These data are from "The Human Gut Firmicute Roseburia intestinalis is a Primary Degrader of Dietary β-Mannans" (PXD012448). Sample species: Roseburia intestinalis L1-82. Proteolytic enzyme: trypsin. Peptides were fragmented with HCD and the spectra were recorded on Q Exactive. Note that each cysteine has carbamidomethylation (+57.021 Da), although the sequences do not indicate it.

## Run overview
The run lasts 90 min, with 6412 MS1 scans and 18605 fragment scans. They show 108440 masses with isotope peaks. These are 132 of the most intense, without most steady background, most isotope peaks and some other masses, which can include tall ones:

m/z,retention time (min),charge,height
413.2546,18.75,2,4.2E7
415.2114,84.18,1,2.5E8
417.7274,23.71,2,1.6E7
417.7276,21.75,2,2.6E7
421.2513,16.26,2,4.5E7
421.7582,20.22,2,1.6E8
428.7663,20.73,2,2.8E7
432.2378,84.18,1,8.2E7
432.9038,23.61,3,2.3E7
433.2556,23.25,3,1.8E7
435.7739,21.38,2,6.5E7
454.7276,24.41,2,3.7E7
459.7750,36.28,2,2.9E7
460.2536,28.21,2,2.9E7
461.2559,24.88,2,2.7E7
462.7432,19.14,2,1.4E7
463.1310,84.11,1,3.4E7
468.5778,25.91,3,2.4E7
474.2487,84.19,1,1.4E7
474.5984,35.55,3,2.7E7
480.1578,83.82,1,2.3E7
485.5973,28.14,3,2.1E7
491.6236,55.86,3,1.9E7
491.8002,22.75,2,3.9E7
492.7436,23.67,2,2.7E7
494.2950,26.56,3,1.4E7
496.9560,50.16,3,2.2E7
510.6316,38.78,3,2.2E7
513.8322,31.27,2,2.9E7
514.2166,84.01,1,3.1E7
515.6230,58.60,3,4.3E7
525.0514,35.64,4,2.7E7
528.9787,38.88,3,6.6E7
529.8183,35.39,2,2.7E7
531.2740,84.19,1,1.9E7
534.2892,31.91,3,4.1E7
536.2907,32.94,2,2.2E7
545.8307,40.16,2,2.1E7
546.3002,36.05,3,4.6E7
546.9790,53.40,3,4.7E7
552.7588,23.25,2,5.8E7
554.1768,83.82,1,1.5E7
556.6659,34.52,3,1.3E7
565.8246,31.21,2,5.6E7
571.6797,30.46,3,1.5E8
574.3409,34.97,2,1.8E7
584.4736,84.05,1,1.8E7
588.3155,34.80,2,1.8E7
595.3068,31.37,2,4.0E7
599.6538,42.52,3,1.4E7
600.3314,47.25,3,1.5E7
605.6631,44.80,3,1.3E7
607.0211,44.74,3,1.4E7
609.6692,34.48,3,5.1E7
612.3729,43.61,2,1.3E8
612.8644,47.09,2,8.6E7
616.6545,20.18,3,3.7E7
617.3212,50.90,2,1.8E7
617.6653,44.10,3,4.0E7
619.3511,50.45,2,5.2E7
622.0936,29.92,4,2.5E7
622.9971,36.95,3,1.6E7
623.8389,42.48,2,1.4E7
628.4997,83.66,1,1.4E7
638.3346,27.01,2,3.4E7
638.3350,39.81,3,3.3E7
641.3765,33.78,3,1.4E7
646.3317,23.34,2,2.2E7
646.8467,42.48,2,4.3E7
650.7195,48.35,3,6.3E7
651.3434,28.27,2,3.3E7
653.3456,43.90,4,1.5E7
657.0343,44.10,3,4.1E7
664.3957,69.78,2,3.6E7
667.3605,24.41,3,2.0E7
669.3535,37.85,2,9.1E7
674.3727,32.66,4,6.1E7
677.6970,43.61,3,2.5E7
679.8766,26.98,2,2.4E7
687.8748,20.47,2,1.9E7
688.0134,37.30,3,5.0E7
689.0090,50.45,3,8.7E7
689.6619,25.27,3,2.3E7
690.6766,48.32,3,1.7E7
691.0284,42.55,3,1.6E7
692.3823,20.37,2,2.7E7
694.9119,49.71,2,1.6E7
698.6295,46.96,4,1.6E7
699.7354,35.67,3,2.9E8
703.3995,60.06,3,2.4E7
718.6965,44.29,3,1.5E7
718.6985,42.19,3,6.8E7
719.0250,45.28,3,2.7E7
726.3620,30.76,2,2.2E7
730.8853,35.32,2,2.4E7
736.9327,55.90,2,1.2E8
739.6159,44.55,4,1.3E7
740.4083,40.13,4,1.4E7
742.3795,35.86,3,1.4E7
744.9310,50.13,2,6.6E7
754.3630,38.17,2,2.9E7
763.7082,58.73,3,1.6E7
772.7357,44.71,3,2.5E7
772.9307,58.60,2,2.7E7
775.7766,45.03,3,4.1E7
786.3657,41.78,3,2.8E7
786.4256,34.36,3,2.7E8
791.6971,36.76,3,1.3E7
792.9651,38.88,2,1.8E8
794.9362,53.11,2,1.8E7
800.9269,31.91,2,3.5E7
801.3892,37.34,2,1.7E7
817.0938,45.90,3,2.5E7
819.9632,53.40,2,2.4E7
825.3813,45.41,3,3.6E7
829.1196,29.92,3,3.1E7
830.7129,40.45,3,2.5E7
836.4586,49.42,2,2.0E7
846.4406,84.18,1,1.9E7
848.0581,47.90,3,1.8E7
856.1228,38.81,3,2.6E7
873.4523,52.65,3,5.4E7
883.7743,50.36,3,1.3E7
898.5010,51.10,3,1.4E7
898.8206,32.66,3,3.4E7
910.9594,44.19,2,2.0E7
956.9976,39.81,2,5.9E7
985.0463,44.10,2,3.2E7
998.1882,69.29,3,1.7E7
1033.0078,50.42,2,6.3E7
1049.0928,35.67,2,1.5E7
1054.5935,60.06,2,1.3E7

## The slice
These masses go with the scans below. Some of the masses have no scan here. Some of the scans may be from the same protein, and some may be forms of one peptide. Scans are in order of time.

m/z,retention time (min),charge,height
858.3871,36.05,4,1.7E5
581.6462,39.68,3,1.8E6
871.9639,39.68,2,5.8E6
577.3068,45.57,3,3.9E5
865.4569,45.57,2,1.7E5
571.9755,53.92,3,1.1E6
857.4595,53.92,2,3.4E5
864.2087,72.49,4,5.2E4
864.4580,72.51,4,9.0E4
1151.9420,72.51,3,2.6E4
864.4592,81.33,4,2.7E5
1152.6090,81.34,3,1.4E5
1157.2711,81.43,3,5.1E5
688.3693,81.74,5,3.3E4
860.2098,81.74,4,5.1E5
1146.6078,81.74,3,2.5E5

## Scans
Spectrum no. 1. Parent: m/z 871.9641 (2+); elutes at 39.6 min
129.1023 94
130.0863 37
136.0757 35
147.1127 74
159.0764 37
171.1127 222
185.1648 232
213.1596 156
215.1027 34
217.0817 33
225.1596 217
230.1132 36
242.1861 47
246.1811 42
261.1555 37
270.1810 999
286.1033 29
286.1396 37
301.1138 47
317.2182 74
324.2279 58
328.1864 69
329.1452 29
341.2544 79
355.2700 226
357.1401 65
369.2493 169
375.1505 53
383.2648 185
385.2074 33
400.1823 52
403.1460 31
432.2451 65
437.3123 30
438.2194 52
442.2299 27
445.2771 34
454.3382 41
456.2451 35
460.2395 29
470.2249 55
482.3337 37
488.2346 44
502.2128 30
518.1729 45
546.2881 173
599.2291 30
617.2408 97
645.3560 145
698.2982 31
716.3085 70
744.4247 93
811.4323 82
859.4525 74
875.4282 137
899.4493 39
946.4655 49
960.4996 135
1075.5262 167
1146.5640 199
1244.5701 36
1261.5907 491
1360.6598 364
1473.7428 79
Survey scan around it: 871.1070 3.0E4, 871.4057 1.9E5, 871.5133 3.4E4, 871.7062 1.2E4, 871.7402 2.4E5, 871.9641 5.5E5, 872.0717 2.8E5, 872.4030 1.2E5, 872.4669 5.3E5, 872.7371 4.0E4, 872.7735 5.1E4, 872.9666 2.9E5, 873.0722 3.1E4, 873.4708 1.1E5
What each peak is: y1 +K at 147.1127 | y2 +V at 246.1811 | y3 +A at 317.2182 | y4 +D at 432.2451 | y5 +N at 546.2881 | y6 +V at 645.3560 | y7 +V at 744.4247 | y8 +D at 859.4525 | y9 +T at 960.4996 | y10 +D at 1075.5262 | y11 +A at 1146.5640 | y12 +D at 1261.5907 | y13 +V at 1360.6598 | y14 +I at 1473.7428 | b2 +IG at 171.1127 | b3 +V at 270.1810 | b4 +I at 383.2648 | b5 +V at 482.3337 | y1-H2O at 129.1023 | y1-NH3 at 130.0863 | y12-NH3 at 1244.5701 | a3 at 242.1861 | a4 at 355.2700 | a5 at 454.3382 | int(VI-CO) at 185.1648 | int(VI) at 213.1596 | int(VD) at 215.1027 | int(DT) at 217.0817 | int(VDA) at 286.1396 | int(NDA) at 301.1138 | int(IVD) at 328.1864 | int(VND) at 329.1452 | int(GVIV) at 369.2493 | int(VNDA) at 400.1823 | int(DADT) at 403.1460
Hits:
- IGVIVDADTDVVNDAVK (confident, 99%)
Another precursor seems to contribute: ASDTIISAASCTTNCLAPM(+15.99)ADALNK, 3+, precursor 871.41. Ions: b2 at 159.0764 | y2 at 261.1555 | b4 at 375.1505 | y4 at 445.2771 | b5 at 488.2346 | y8 at 875.4282 | y9 at 946.4655

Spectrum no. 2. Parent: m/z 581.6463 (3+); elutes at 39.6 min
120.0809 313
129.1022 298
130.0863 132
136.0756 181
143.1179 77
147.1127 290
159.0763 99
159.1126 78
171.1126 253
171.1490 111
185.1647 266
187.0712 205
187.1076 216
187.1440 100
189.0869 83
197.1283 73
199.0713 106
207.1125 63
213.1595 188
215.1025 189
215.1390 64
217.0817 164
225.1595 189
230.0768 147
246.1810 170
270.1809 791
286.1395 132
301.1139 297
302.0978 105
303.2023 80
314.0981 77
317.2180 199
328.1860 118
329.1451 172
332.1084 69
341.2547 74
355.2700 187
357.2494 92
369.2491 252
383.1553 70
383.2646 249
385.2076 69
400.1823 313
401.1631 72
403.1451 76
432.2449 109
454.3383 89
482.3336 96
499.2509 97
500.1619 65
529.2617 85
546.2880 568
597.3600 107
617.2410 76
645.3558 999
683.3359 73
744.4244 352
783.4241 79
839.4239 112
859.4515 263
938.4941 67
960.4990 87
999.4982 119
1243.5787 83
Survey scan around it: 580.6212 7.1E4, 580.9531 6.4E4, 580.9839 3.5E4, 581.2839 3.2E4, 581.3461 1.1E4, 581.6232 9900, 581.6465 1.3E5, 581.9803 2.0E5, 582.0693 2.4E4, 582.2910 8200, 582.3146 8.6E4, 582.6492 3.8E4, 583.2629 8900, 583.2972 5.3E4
Same neutral mass as scan 1, at another charge and at about the same time. The peaks in common include scan 1's y2, y3, y4, y5, y6, y7, y8 and y9.
What each peak is: y1 +K at 147.1127 | y2 +V at 246.1810 | y3 +A at 317.2180 | y3 2+ at 159.1126 | y4 +D at 432.2449 | y5 +N at 546.2880 | y6 +V at 645.3558 | y7 +V at 744.4244 | y8 +D at 859.4515 | y9 +T at 960.4990 | b2 +IG at 171.1126 | b3 +V at 270.1809 | b4 +I at 383.2646 | b5 +V at 482.3336 | b6 +D at 597.3600 | b8 +AD at 783.4241 | b10 +TD at 999.4982 | y1-H2O at 129.1022 | y1-NH3 at 130.0863 | y5-NH3 at 529.2617 | y12-H2O at 1243.5787 | a2 at 143.1179 | a4 at 355.2700 | a5 at 454.3383 | int(DA-CO) at 159.0763 | int(VI-CO) at 185.1647 | int(DA) at 187.0712 | int(VD-CO) at 187.1076 | int(DT-CO) at 189.0869 | int(DT-H2O) at 199.0713 | int(VI) at 213.1595 | int(VD) at 215.1025 | int(DT) at 217.0817 | int(ND) at 230.0768 | int(VDA) at 286.1395 | int(NDA) at 301.1139 | int(DAD) at 302.0978 | int(DTD-H2O) at 314.0981 | int(IVD) at 328.1860 | int(VND) at 329.1451 | int(DTD) at 332.1084 | int(GVIV) at 369.2491 | int(VNDA) at 400.1823 | int(VDAD) at 401.1631 | int(DADT) at 403.1451
Hits:
- IGVIVDADTDVVNDAVK (confident, 99%)

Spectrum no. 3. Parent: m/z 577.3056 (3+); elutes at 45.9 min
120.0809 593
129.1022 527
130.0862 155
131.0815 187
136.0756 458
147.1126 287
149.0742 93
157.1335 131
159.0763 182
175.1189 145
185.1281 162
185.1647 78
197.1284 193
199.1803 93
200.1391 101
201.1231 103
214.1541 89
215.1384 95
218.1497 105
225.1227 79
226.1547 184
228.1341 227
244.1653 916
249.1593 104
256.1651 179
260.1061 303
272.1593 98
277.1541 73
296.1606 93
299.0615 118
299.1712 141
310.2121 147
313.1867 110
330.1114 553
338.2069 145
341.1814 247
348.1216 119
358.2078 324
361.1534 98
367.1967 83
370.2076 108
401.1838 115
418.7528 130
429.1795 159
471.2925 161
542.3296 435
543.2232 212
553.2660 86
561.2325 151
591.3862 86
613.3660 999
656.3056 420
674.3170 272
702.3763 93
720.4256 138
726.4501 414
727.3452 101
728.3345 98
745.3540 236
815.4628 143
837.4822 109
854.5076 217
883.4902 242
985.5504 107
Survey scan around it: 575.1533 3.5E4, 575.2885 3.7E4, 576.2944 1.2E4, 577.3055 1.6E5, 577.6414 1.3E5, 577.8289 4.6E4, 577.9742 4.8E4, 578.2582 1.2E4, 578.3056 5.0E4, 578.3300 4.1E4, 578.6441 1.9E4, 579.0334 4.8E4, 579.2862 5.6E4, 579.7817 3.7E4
What each peak is: y1 +K at 147.1126 | y2 +P at 244.1653 | y3 +N at 358.2078 | y4 +L at 471.2925 | y5 +A at 542.3296 | y6 +A at 613.3660 | y7 +I at 726.4501 | y8 +Q at 854.5076 | y9 +M at 985.5504 | b3 +EAM(+15.99) at 348.1216 | b5 +VN at 561.2325 | b6 +I at 674.3170 | b7 +A at 745.3540 | y1-H2O at 129.1022 | y1-NH3 at 130.0862 | y2-H2O at 226.1547 | y3-NH3 at 341.1814 | y8-NH3 at 837.4822 | b3-H2O at 330.1114 | b4-H2O at 429.1795 | b5-H2O at 543.2232 | b6-H2O at 656.3056 | b7-H2O at 727.3452 | b7-NH3 at 728.3345 | int(IA-CO) at 157.1335 | int(IA) at 185.1281 | int(NI-CO) at 200.1391 | int(NI) at 228.1341 | int(IAA) at 256.1651 | int(MQ) at 260.1061 | int(NIA) at 299.1712 | int(QIA) at 313.1867 | int(M(+15.99)VN) at 361.1534 | int(AALN) at 370.2076
Hits:
- EAM(+15.99)VNIAMQIAALNPK (confident, 99%)

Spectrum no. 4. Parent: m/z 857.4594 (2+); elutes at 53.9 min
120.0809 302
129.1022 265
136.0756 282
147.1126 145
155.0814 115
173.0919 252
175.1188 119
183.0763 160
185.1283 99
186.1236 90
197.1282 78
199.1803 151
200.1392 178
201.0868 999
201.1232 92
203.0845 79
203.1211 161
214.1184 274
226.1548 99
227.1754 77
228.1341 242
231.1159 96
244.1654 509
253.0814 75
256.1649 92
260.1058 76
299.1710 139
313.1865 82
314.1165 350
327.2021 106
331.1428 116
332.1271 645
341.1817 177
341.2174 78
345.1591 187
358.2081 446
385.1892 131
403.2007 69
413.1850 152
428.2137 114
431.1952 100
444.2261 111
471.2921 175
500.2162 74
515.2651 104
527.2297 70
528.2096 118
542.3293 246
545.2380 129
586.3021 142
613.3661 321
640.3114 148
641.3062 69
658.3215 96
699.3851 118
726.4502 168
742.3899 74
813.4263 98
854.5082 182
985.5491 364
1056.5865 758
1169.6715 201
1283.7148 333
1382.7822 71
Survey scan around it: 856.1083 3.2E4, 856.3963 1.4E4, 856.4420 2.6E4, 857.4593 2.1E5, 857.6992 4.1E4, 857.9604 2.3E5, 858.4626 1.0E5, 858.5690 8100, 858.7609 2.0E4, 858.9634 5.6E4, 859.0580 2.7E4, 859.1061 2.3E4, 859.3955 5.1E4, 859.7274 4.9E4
Compared with scan 3, this peptide measures about 15.99 Da lighter. The peaks in common include that scan's y2, y3, y4, y5, y6, y7, y8 and y9. Shifted by that mass: that scan's b3 to 332.1271, b5 to 545.2380, b6 to 658.3215.
What each peak is: y1 +K at 147.1126 | y2 +P at 244.1654 | y3 +N at 358.2081 | y4 +L at 471.2921 | y5 +A at 542.3293 | y6 +A at 613.3661 | y7 +I at 726.4502 | y8 +Q at 854.5082 | y9 +M at 985.5491 | y10 +A at 1056.5865 | y11 +I at 1169.6715 | y12 +N at 1283.7148 | y13 +V at 1382.7822 | b2 +EA at 201.0868 | b3 +M at 332.1271 | b4 +V at 431.1952 | b5 +N at 545.2380 | b6 +I at 658.3215 | y1-H2O at 129.1022 | y2-H2O at 226.1548 | y3-NH3 at 341.1817 | b2-H2O at 183.0763 | b3-H2O at 314.1165 | b4-H2O at 413.1850 | b5-H2O at 527.2297 | b5-NH3 at 528.2096 | b6-H2O at 640.3114 | a2 at 173.0919 | a4 at 403.2007 | int(IA) at 185.1283 | int(VN-CO) at 186.1236 | int(NI-CO) at 200.1392 | int(AM) at 203.0845 | int(MV-CO) at 203.1211 | int(VN) at 214.1184 | int(NI) at 228.1341 | int(MV) at 231.1159 | int(IAA) at 256.1649 | int(MQ) at 260.1058 | int(NIA) at 299.1710 | int(QIA) at 313.1865 | int(VNI) at 327.2021 | int(AMQ) at 331.1428 | int(MVN) at 345.1591 | int(IAMQ) at 444.2261
Hits:
- EAMVNIAMQIAALNPK (confident, 99%)

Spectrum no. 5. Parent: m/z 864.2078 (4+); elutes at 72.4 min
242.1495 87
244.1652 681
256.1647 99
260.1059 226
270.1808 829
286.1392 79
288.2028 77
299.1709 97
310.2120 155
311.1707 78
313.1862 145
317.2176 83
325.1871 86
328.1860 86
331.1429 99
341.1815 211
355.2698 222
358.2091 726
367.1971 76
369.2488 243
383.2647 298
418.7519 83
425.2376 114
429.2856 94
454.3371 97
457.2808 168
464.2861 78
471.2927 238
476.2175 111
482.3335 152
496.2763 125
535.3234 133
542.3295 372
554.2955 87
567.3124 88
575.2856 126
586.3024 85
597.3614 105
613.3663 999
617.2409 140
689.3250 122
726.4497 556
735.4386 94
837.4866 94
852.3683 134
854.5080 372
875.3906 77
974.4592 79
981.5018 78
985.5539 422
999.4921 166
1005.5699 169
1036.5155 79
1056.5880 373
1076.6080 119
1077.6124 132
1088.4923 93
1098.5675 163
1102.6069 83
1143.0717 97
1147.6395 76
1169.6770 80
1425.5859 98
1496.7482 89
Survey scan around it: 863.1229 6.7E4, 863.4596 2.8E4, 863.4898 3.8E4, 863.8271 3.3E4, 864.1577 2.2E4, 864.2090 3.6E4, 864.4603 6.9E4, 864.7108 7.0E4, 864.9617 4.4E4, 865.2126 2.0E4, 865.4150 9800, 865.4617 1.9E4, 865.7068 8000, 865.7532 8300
Against scan 3, the neutral mass is about 1723.91 Da heavier. Shared peaks include that scan's y2, y3, y4, y5, y6, y7, y8 and y9.
What each peak is: y2 +PK at 244.1652 | y3 +N at 358.2091 | y4 +L at 471.2927 | y5 +A at 542.3295 | y6 +A at 613.3663 | y7 +I at 726.4497 | y8 +Q at 854.5080 | y9 +M at 985.5539 | y10 +A at 1056.5880 | y11 +I at 1169.6770 | b3 +IGV at 270.1808 | b4 +I at 383.2647 | b5 +V at 482.3335 | b6 +D at 597.3614 | b10 at 999.4921 | b11 +V at 1098.5675 | b20 2+ at 1036.5155 | b22 2+ +VN at 1143.0717 | y3-NH3 at 341.1815 | y8-NH3 at 837.4866 | a4 at 355.2698 | a5 at 454.3371 | int(QI) at 242.1495 | int(IAA) at 256.1647 | int(MQ) at 260.1059 | int(VDA) at 286.1392 | int(NIA) at 299.1709 | int(VVN) at 313.1862 | int(LNP) at 325.1871 | int(IVD) at 328.1860 | int(AMQ) at 331.1429 | int(GVIV) at 369.2488 | int(KEAM(+15.99)) at 476.2175
Hits:
- IGVIVDADTDVVNDAVKEAM(+15.99)VNIAMQIAALNPK (confident, 99%)
Another precursor seems to contribute: VNPLFVPLVISNM(+15.99)AAGNVSIAFGLK, 3+, precursor 863.15. Ions: b3 at 311.1707 | y3 at 317.2176 | y4 at 464.2861 | y5 at 535.3234 | y7 at 735.4386 | y10 at 1005.5699 | y11 at 1076.6080 | y12 at 1147.6395

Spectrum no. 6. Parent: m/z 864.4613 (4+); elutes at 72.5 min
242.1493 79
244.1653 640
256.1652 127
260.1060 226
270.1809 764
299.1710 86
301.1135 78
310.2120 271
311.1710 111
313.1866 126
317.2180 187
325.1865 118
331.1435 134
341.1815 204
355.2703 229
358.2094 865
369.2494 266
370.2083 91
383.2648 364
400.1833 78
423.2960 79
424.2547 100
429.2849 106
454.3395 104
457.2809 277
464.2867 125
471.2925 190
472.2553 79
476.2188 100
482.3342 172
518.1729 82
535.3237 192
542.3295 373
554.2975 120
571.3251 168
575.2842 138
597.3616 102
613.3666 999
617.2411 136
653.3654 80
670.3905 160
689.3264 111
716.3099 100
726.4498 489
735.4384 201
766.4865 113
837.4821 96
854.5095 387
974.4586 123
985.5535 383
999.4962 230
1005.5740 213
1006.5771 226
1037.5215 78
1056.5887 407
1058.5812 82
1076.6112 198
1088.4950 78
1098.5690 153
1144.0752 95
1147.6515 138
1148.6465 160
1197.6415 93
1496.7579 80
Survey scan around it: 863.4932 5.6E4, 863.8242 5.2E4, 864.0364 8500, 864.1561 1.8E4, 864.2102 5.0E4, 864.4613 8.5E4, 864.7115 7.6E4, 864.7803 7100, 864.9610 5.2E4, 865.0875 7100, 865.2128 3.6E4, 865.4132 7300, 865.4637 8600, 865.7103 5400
What each peak is: y2 +PK at 244.1653 | y3 +N at 358.2094 | y4 +L at 471.2925 | y5 +A at 542.3295 | y6 +A at 613.3666 | y7 +I at 726.4498 | y8 +Q at 854.5095 | y9 +M at 985.5535 | y10 +A at 1056.5887 | b3 +IGV at 270.1809 | b4 +I at 383.2648 | b5 +V at 482.3342 | b6 +D at 597.3616 | b10 at 999.4962 | b11 +V at 1098.5690 | b12 +V at 1197.6415 | y3-NH3 at 341.1815 | y8-NH3 at 837.4821 | a4 at 355.2703 | a5 at 454.3395 | int(QI) at 242.1493 | int(IAA) at 256.1652 | int(MQ) at 260.1060 | int(NIA) at 299.1710 | int(NDA) at 301.1135 | int(VVN) at 313.1866 | int(LNP) at 325.1865 | int(AMQ) at 331.1435 | int(GVIV) at 369.2494 | int(AALN) at 370.2083 | int(VNDA) at 400.1833 | int(KEAM(+15.99)) at 476.2188
Hits:
- IGVIVDADTDVVNDAVKEAM(+15.99)VNIAMQIAALNPK selected as M+1 (probable, 90%)

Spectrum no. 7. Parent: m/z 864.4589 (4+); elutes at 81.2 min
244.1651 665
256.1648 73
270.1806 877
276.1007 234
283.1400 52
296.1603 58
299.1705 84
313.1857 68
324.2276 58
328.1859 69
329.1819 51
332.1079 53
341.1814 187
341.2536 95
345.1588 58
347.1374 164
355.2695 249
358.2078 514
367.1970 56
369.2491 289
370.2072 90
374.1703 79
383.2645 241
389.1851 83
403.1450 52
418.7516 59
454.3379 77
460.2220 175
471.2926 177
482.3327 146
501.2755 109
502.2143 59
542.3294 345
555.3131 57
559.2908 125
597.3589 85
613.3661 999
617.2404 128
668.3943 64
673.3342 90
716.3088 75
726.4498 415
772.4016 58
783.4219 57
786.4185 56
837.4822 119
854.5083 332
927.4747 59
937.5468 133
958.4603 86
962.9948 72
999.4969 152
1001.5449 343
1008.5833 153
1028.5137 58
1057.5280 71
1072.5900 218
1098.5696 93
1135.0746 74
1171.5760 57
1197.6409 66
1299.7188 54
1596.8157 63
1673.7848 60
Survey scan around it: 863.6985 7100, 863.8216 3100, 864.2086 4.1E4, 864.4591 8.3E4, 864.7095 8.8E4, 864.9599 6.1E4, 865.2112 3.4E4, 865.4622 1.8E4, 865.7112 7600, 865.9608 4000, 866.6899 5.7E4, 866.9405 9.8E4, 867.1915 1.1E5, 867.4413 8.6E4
What each peak is: y2 +PK at 244.1651 | y3 +N at 358.2078 | y4 +L at 471.2926 | y5 +A at 542.3294 | y6 +A at 613.3661 | y7 +I at 726.4498 | y8 +Q at 854.5083 | y9 +M(+15.99) at 1001.5449 | y9 2+ at 501.2755 | y10 +A at 1072.5900 | y12 +NI at 1299.7188 | b3 +IGV at 270.1806 | b4 +I at 383.2645 | b5 +V at 482.3327 | b6 +D at 597.3589 | b7 +A at 668.3943 | b8 +D at 783.4219 | b10 +TD at 999.4969 | b11 +V at 1098.5696 | b12 +V at 1197.6409 | b16 at 1596.8157 | b18 2+ +KE at 927.4747 | b19 2+ +A at 962.9948 | b20 2+ +M at 1028.5137 | b22 2+ +VN at 1135.0746 | y3-NH3 at 341.1814 | y8-NH3 at 837.4822 | y9-CH4SO at 937.5468 | y10-CH4SO at 1008.5833 | a4 at 355.2695 | a5 at 454.3379 | int(IAA) at 256.1648 | int(M(+15.99)Q) at 276.1007 | int(NIA) at 299.1705 | int(VVN) at 313.1857 | int(IVD) at 328.1859 | int(KEA) at 329.1819 | int(DTD) at 332.1079 | int(MVN) at 345.1588 | int(AM(+15.99)Q) at 347.1374 | int(GVIV) at 369.2491 | int(AALN) at 370.2072 | int(M(+15.99)QI) at 389.1851 | int(DADT) at 403.1450 | int(KEAM) at 460.2220
Hits:
- IGVIVDADTDVVNDAVKEAMVNIAM(+15.99)QIAALNPK selected as M+1 (confident, 99%)

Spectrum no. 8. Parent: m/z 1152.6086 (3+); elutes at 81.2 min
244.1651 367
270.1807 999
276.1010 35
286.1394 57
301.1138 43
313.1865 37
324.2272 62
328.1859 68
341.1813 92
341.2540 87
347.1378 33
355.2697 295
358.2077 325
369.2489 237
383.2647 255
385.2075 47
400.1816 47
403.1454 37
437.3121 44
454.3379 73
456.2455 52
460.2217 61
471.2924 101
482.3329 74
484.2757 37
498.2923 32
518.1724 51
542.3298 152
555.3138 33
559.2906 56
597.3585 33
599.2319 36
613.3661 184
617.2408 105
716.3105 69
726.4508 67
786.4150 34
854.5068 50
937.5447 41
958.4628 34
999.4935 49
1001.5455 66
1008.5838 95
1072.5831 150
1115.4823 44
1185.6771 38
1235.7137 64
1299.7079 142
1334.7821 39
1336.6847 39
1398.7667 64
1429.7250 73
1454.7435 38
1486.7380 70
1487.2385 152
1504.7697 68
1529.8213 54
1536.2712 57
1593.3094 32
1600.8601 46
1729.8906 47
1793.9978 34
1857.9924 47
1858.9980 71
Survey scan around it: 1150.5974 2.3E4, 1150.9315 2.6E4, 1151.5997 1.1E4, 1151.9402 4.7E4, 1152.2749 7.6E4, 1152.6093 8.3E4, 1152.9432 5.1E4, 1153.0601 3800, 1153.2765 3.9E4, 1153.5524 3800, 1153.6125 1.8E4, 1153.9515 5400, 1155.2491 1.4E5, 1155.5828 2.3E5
What each peak is: y2 +PK at 244.1651 | y3 +N at 358.2077 | y4 +L at 471.2924 | y5 +A at 542.3298 | y6 +A at 613.3661 | y7 +I at 726.4508 | y8 +Q at 854.5068 | y9 +M(+15.99) at 1001.5455 | y10 +A at 1072.5831 | y12 +NI at 1299.7079 | y13 +V at 1398.7667 | y14 +M at 1529.8213 | y15 +A at 1600.8601 | y16 +E at 1729.8906 | y17 +K at 1857.9924 | y28 2+ at 1486.7380 | y29 2+ +V at 1536.2712 | b3 +IGV at 270.1807 | b4 +I at 383.2647 | b5 +V at 482.3329 | b6 +D at 597.3585 | b10 at 999.4935 | y3-NH3 at 341.1813 | y9-CH4SO at 937.5447 | y10-CH4SO at 1008.5838 | y12-CH4SO at 1235.7137 | y13-CH4SO at 1334.7821 | y17-CH4SO at 1793.9978 | y28-CH4SO 2+ at 1454.7435 | a4 at 355.2697 | a5 at 454.3379 | int(M(+15.99)Q) at 276.1010 | int(VDA) at 286.1394 | int(NDA) at 301.1138 | int(VVN) at 313.1865 | int(IVD) at 328.1859 | int(AM(+15.99)Q) at 347.1378 | int(GVIV) at 369.2489 | int(VNDA) at 400.1816 | int(DADT) at 403.1454 | int(KEAM) at 460.2217 | y28 2+ M+1 at 1487.2385 | y17 M+1 at 1858.9980
Hits:
- IGVIVDADTDVVNDAVKEAMVNIAM(+15.99)QIAALNPK selected as M+2 (possible, 50%)
- IGVIVDADTDVVN(+0.98)DAVKEAMVNIAM(+15.99)QIAALNPK selected as M+1 (possible, 50%)
Either deamidation, or the instrument picked a heavier isotope.

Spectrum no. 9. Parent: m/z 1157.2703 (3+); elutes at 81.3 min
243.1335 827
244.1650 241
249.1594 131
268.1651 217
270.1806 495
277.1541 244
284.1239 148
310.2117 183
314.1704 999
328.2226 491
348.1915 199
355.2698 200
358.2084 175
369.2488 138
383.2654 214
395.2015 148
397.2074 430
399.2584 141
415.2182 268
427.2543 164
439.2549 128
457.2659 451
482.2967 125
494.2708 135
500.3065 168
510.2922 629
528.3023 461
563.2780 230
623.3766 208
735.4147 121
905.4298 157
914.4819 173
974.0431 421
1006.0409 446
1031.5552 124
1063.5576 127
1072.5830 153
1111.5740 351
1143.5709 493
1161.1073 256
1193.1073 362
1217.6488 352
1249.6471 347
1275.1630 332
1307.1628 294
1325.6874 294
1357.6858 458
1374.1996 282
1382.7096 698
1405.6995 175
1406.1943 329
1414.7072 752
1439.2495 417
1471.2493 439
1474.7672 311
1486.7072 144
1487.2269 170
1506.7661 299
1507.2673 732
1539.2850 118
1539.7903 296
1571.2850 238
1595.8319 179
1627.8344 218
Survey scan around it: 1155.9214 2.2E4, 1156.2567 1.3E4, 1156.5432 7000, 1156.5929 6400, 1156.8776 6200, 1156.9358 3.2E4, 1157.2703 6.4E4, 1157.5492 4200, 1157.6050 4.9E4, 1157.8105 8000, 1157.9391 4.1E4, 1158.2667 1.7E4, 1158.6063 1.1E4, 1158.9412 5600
What each peak is: y3 +YGR at 395.2015 | y4 +V at 494.2708 | y6 +QI at 735.4147 | y17 2+ at 1006.0409 | y18 2+ +D at 1063.5576 | y19 2+ +C at 1143.5709 | y20 2+ +V at 1193.1073 | y21 2+ +L at 1249.6471 | y22 2+ +D at 1307.1628 | y23 2+ +T at 1357.6858 | y24 2+ +N at 1414.7072 | y25 2+ +L at 1471.2493 | y26 2+ +A at 1506.7661 | y27 2+ +E at 1571.2850 | y28 2+ +L at 1627.8344 | b3 +TIL at 328.2226 | b4 +E at 457.2659 | b5 +A at 528.3023 | y17-CH4SO 2+ at 974.0431 | y18-CH4SO 2+ at 1031.5552 | y19-CH4SO 2+ at 1111.5740 | y20-CH4SO 2+ at 1161.1073 | y21-CH4SO 2+ at 1217.6488 | y22-CH4SO 2+ at 1275.1630 | y24-CH4SO 2+ at 1382.7096 | y24-H2O 2+ at 1405.6995 | y24-NH3 2+ at 1406.1943 | y25-CH4SO 2+ at 1439.2495 | y26-CH4SO 2+ at 1474.7672 | y27-CH4SO 2+ at 1539.2850 | y28-CH4SO 2+ at 1595.8319 | b3-H2O at 310.2117 | b4-H2O at 439.2549 | b5-H2O at 510.2922 | b6-H2O at 623.3766 | b12-H2O at 1325.6874 | a5 at 500.3065 | int(LE) at 243.1335 | int(LEA) at 314.1704 | int(ILEA) at 427.2543 | y26 2+ M+1 at 1507.2673 | y27-CH4SO 2+ M+1 at 1539.7903
Hits:
- TILEALNTDLVCDAINTAM(+15.99)RELFLQIVYGR selected as M+1 (probable, 90%)

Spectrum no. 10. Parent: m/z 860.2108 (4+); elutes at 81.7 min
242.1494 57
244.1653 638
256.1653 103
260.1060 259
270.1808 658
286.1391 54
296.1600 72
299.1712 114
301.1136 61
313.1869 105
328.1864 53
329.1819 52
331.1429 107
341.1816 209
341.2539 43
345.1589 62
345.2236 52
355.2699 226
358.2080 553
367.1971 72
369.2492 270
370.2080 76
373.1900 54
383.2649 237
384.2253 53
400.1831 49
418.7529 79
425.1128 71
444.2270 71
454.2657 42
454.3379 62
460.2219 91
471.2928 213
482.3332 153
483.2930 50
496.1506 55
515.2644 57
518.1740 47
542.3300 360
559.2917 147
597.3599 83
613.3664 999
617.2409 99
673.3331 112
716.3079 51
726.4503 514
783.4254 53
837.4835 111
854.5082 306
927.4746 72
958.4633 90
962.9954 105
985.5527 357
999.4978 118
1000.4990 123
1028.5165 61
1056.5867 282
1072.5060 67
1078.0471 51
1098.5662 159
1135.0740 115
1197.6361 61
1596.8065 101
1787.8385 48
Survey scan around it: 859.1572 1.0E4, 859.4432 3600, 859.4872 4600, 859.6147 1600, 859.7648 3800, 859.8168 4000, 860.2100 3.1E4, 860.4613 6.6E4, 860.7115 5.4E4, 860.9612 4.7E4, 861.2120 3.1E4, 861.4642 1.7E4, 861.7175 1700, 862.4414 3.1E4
Compared with scan 5, the neutral mass is about 15.99 Da lighter. Recurring here: that scan's y3, y4, y5, y6, y7, y8, y9 and y10. Moved by the same mass, divided by the ion's charge: that scan's b20 2+ to 1028.5165, b22 2+ to 1135.0740.
What each peak is: y2 +PK at 244.1653 | y3 +N at 358.2080 | y4 +L at 471.2928 | y5 +A at 542.3300 | y6 +A at 613.3664 | y7 +I at 726.4503 | y8 +Q at 854.5082 | y9 +M at 985.5527 | y10 +A at 1056.5867 | b3 +IGV at 270.1808 | b4 +I at 383.2649 | b5 +V at 482.3332 | b6 +D at 597.3599 | b8 +AD at 783.4254 | b10 +TD at 999.4978 | b11 +V at 1098.5662 | b12 +V at 1197.6361 | b16 at 1596.8065 | b18 2+ +KE at 927.4746 | b19 2+ +A at 962.9954 | b20 2+ +M at 1028.5165 | b21 2+ +V at 1078.0471 | b22 2+ +N at 1135.0740 | y3-NH3 at 341.1816 | y4-NH3 at 454.2657 | y8-NH3 at 837.4835 | a4 at 355.2699 | a5 at 454.3379 | int(QI) at 242.1494 | int(IAA) at 256.1653 | int(MQ) at 260.1060 | int(VDA) at 286.1391 | int(NIA) at 299.1712 | int(NDA) at 301.1136 | int(VVN) at 313.1869 | int(IVD) at 328.1864 | int(KEA) at 329.1819 | int(AMQ) at 331.1429 | int(MVN) at 345.1589 | int(GVIV) at 369.2492 | int(AALN) at 370.2080 | int(MQI) at 373.1900 | int(QIAA) at 384.2253 | int(VNDA) at 400.1831 | int(IAMQ) at 444.2270 | int(KEAM) at 460.2219 | b10 M+1 at 1000.4990
Hits:
- IGVIVDADTDVVNDAVKEAMVNIAMQIAALNPK (confident, 99%)

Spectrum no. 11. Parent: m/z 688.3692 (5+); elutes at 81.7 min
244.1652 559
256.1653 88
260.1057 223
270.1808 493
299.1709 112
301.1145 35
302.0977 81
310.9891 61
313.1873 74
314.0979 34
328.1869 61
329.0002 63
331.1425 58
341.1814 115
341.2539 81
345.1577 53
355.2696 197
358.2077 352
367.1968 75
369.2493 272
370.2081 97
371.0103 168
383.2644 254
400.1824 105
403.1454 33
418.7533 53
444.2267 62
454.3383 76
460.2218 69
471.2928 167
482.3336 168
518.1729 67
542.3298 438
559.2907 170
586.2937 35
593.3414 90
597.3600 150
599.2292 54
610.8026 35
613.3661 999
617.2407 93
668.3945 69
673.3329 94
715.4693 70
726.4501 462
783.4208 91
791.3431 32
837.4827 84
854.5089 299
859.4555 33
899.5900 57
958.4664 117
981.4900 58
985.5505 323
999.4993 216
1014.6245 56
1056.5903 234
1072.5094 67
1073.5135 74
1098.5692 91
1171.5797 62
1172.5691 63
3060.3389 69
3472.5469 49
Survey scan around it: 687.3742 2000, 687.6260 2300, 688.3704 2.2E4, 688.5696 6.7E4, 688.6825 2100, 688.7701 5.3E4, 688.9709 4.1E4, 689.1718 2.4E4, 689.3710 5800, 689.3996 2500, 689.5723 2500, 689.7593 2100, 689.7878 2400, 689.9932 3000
Same neutral mass as scan 10, at another charge and at about the same time. Shared peaks include scan 10's y3, y4, y5, y6, y7, y8, y9 and y10.
What each peak is: y2 +PK at 244.1652 | y3 +N at 358.2077 | y4 +L at 471.2928 | y5 +A at 542.3298 | y6 +A at 613.3661 | y7 +I at 726.4501 | y8 +Q at 854.5089 | y9 +M at 985.5505 | y10 +A at 1056.5903 | b3 +IGV at 270.1808 | b4 +I at 383.2644 | b5 +V at 482.3336 | b6 +D at 597.3600 | b7 +A at 668.3945 | b8 +D at 783.4208 | b10 +TD at 999.4993 | b11 +V at 1098.5692 | y3-NH3 at 341.1814 | y8-NH3 at 837.4827 | b10-H2O at 981.4900 | a4 at 355.2696 | a5 at 454.3383 | int(IAA) at 256.1653 | int(MQ) at 260.1057 | int(NIA) at 299.1709 | int(NDA) at 301.1145 | int(DAD) at 302.0977 | int(VVN) at 313.1873 | int(IVD) at 328.1869 | int(AMQ) at 331.1425 | int(MVN) at 345.1577 | int(GVIV) at 369.2493 | int(AALN) at 370.2081 | int(VNDA) at 400.1824 | int(DADT) at 403.1454 | int(IAMQ) at 444.2267 | int(KEAM) at 460.2218
Hits:
- IGVIVDADTDVVNDAVKEAMVNIAMQIAALNPK (confident, 99%)

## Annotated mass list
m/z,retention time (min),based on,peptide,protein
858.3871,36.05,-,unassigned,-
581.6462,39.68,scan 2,IGVIVDADTDVVNDAVK,tsf
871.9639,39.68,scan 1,IGVIVDADTDVVNDAVK,tsf
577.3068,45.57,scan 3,EAM(+15.99)VNIAMQIAALNPK,tsf
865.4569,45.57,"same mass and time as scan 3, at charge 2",EAM(+15.99)VNIAMQIAALNPK,tsf
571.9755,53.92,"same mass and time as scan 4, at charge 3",EAMVNIAMQIAALNPK,tsf
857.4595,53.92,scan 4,EAMVNIAMQIAALNPK,tsf
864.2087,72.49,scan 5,IGVIVDADTDVVNDAVKEAM(+15.99)VNIAMQIAALNPK,tsf
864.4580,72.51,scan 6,IGVIVDADTDVVNDAVKEAM(+15.99)VNIAMQIAALNPK selected as M+1,tsf
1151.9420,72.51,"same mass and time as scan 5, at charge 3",IGVIVDADTDVVNDAVKEAM(+15.99)VNIAMQIAALNPK,tsf
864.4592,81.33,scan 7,IGVIVDADTDVVNDAVKEAMVNIAM(+15.99)QIAALNPK selected as M+1,tsf
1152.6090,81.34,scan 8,IGVIVDADTDVVNDAVKEAMVNIAM(+15.99)QIAALNPK selected as M+2 (uncertain),tsf
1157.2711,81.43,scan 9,TILEALNTDLVCDAINTAM(+15.99)RELFLQIVYGR selected as M+1,NIF system FeS cluster assembly NifU N-terminal domain-containing protein (C7GFG2)
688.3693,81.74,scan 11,IGVIVDADTDVVNDAVKEAMVNIAMQIAALNPK,tsf
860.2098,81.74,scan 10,IGVIVDADTDVVNDAVKEAMVNIAMQIAALNPK,tsf
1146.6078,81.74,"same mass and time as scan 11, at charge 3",IGVIVDADTDVVNDAVKEAMVNIAMQIAALNPK,tsf

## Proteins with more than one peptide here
- Scans 1, 2, 3, 4, 5, 6, 7, 8, 10 and 11: 3 peptides of Elongation factor Ts (tsf, C7GBS4). These scans cover residues 164-196 of its 311 residues.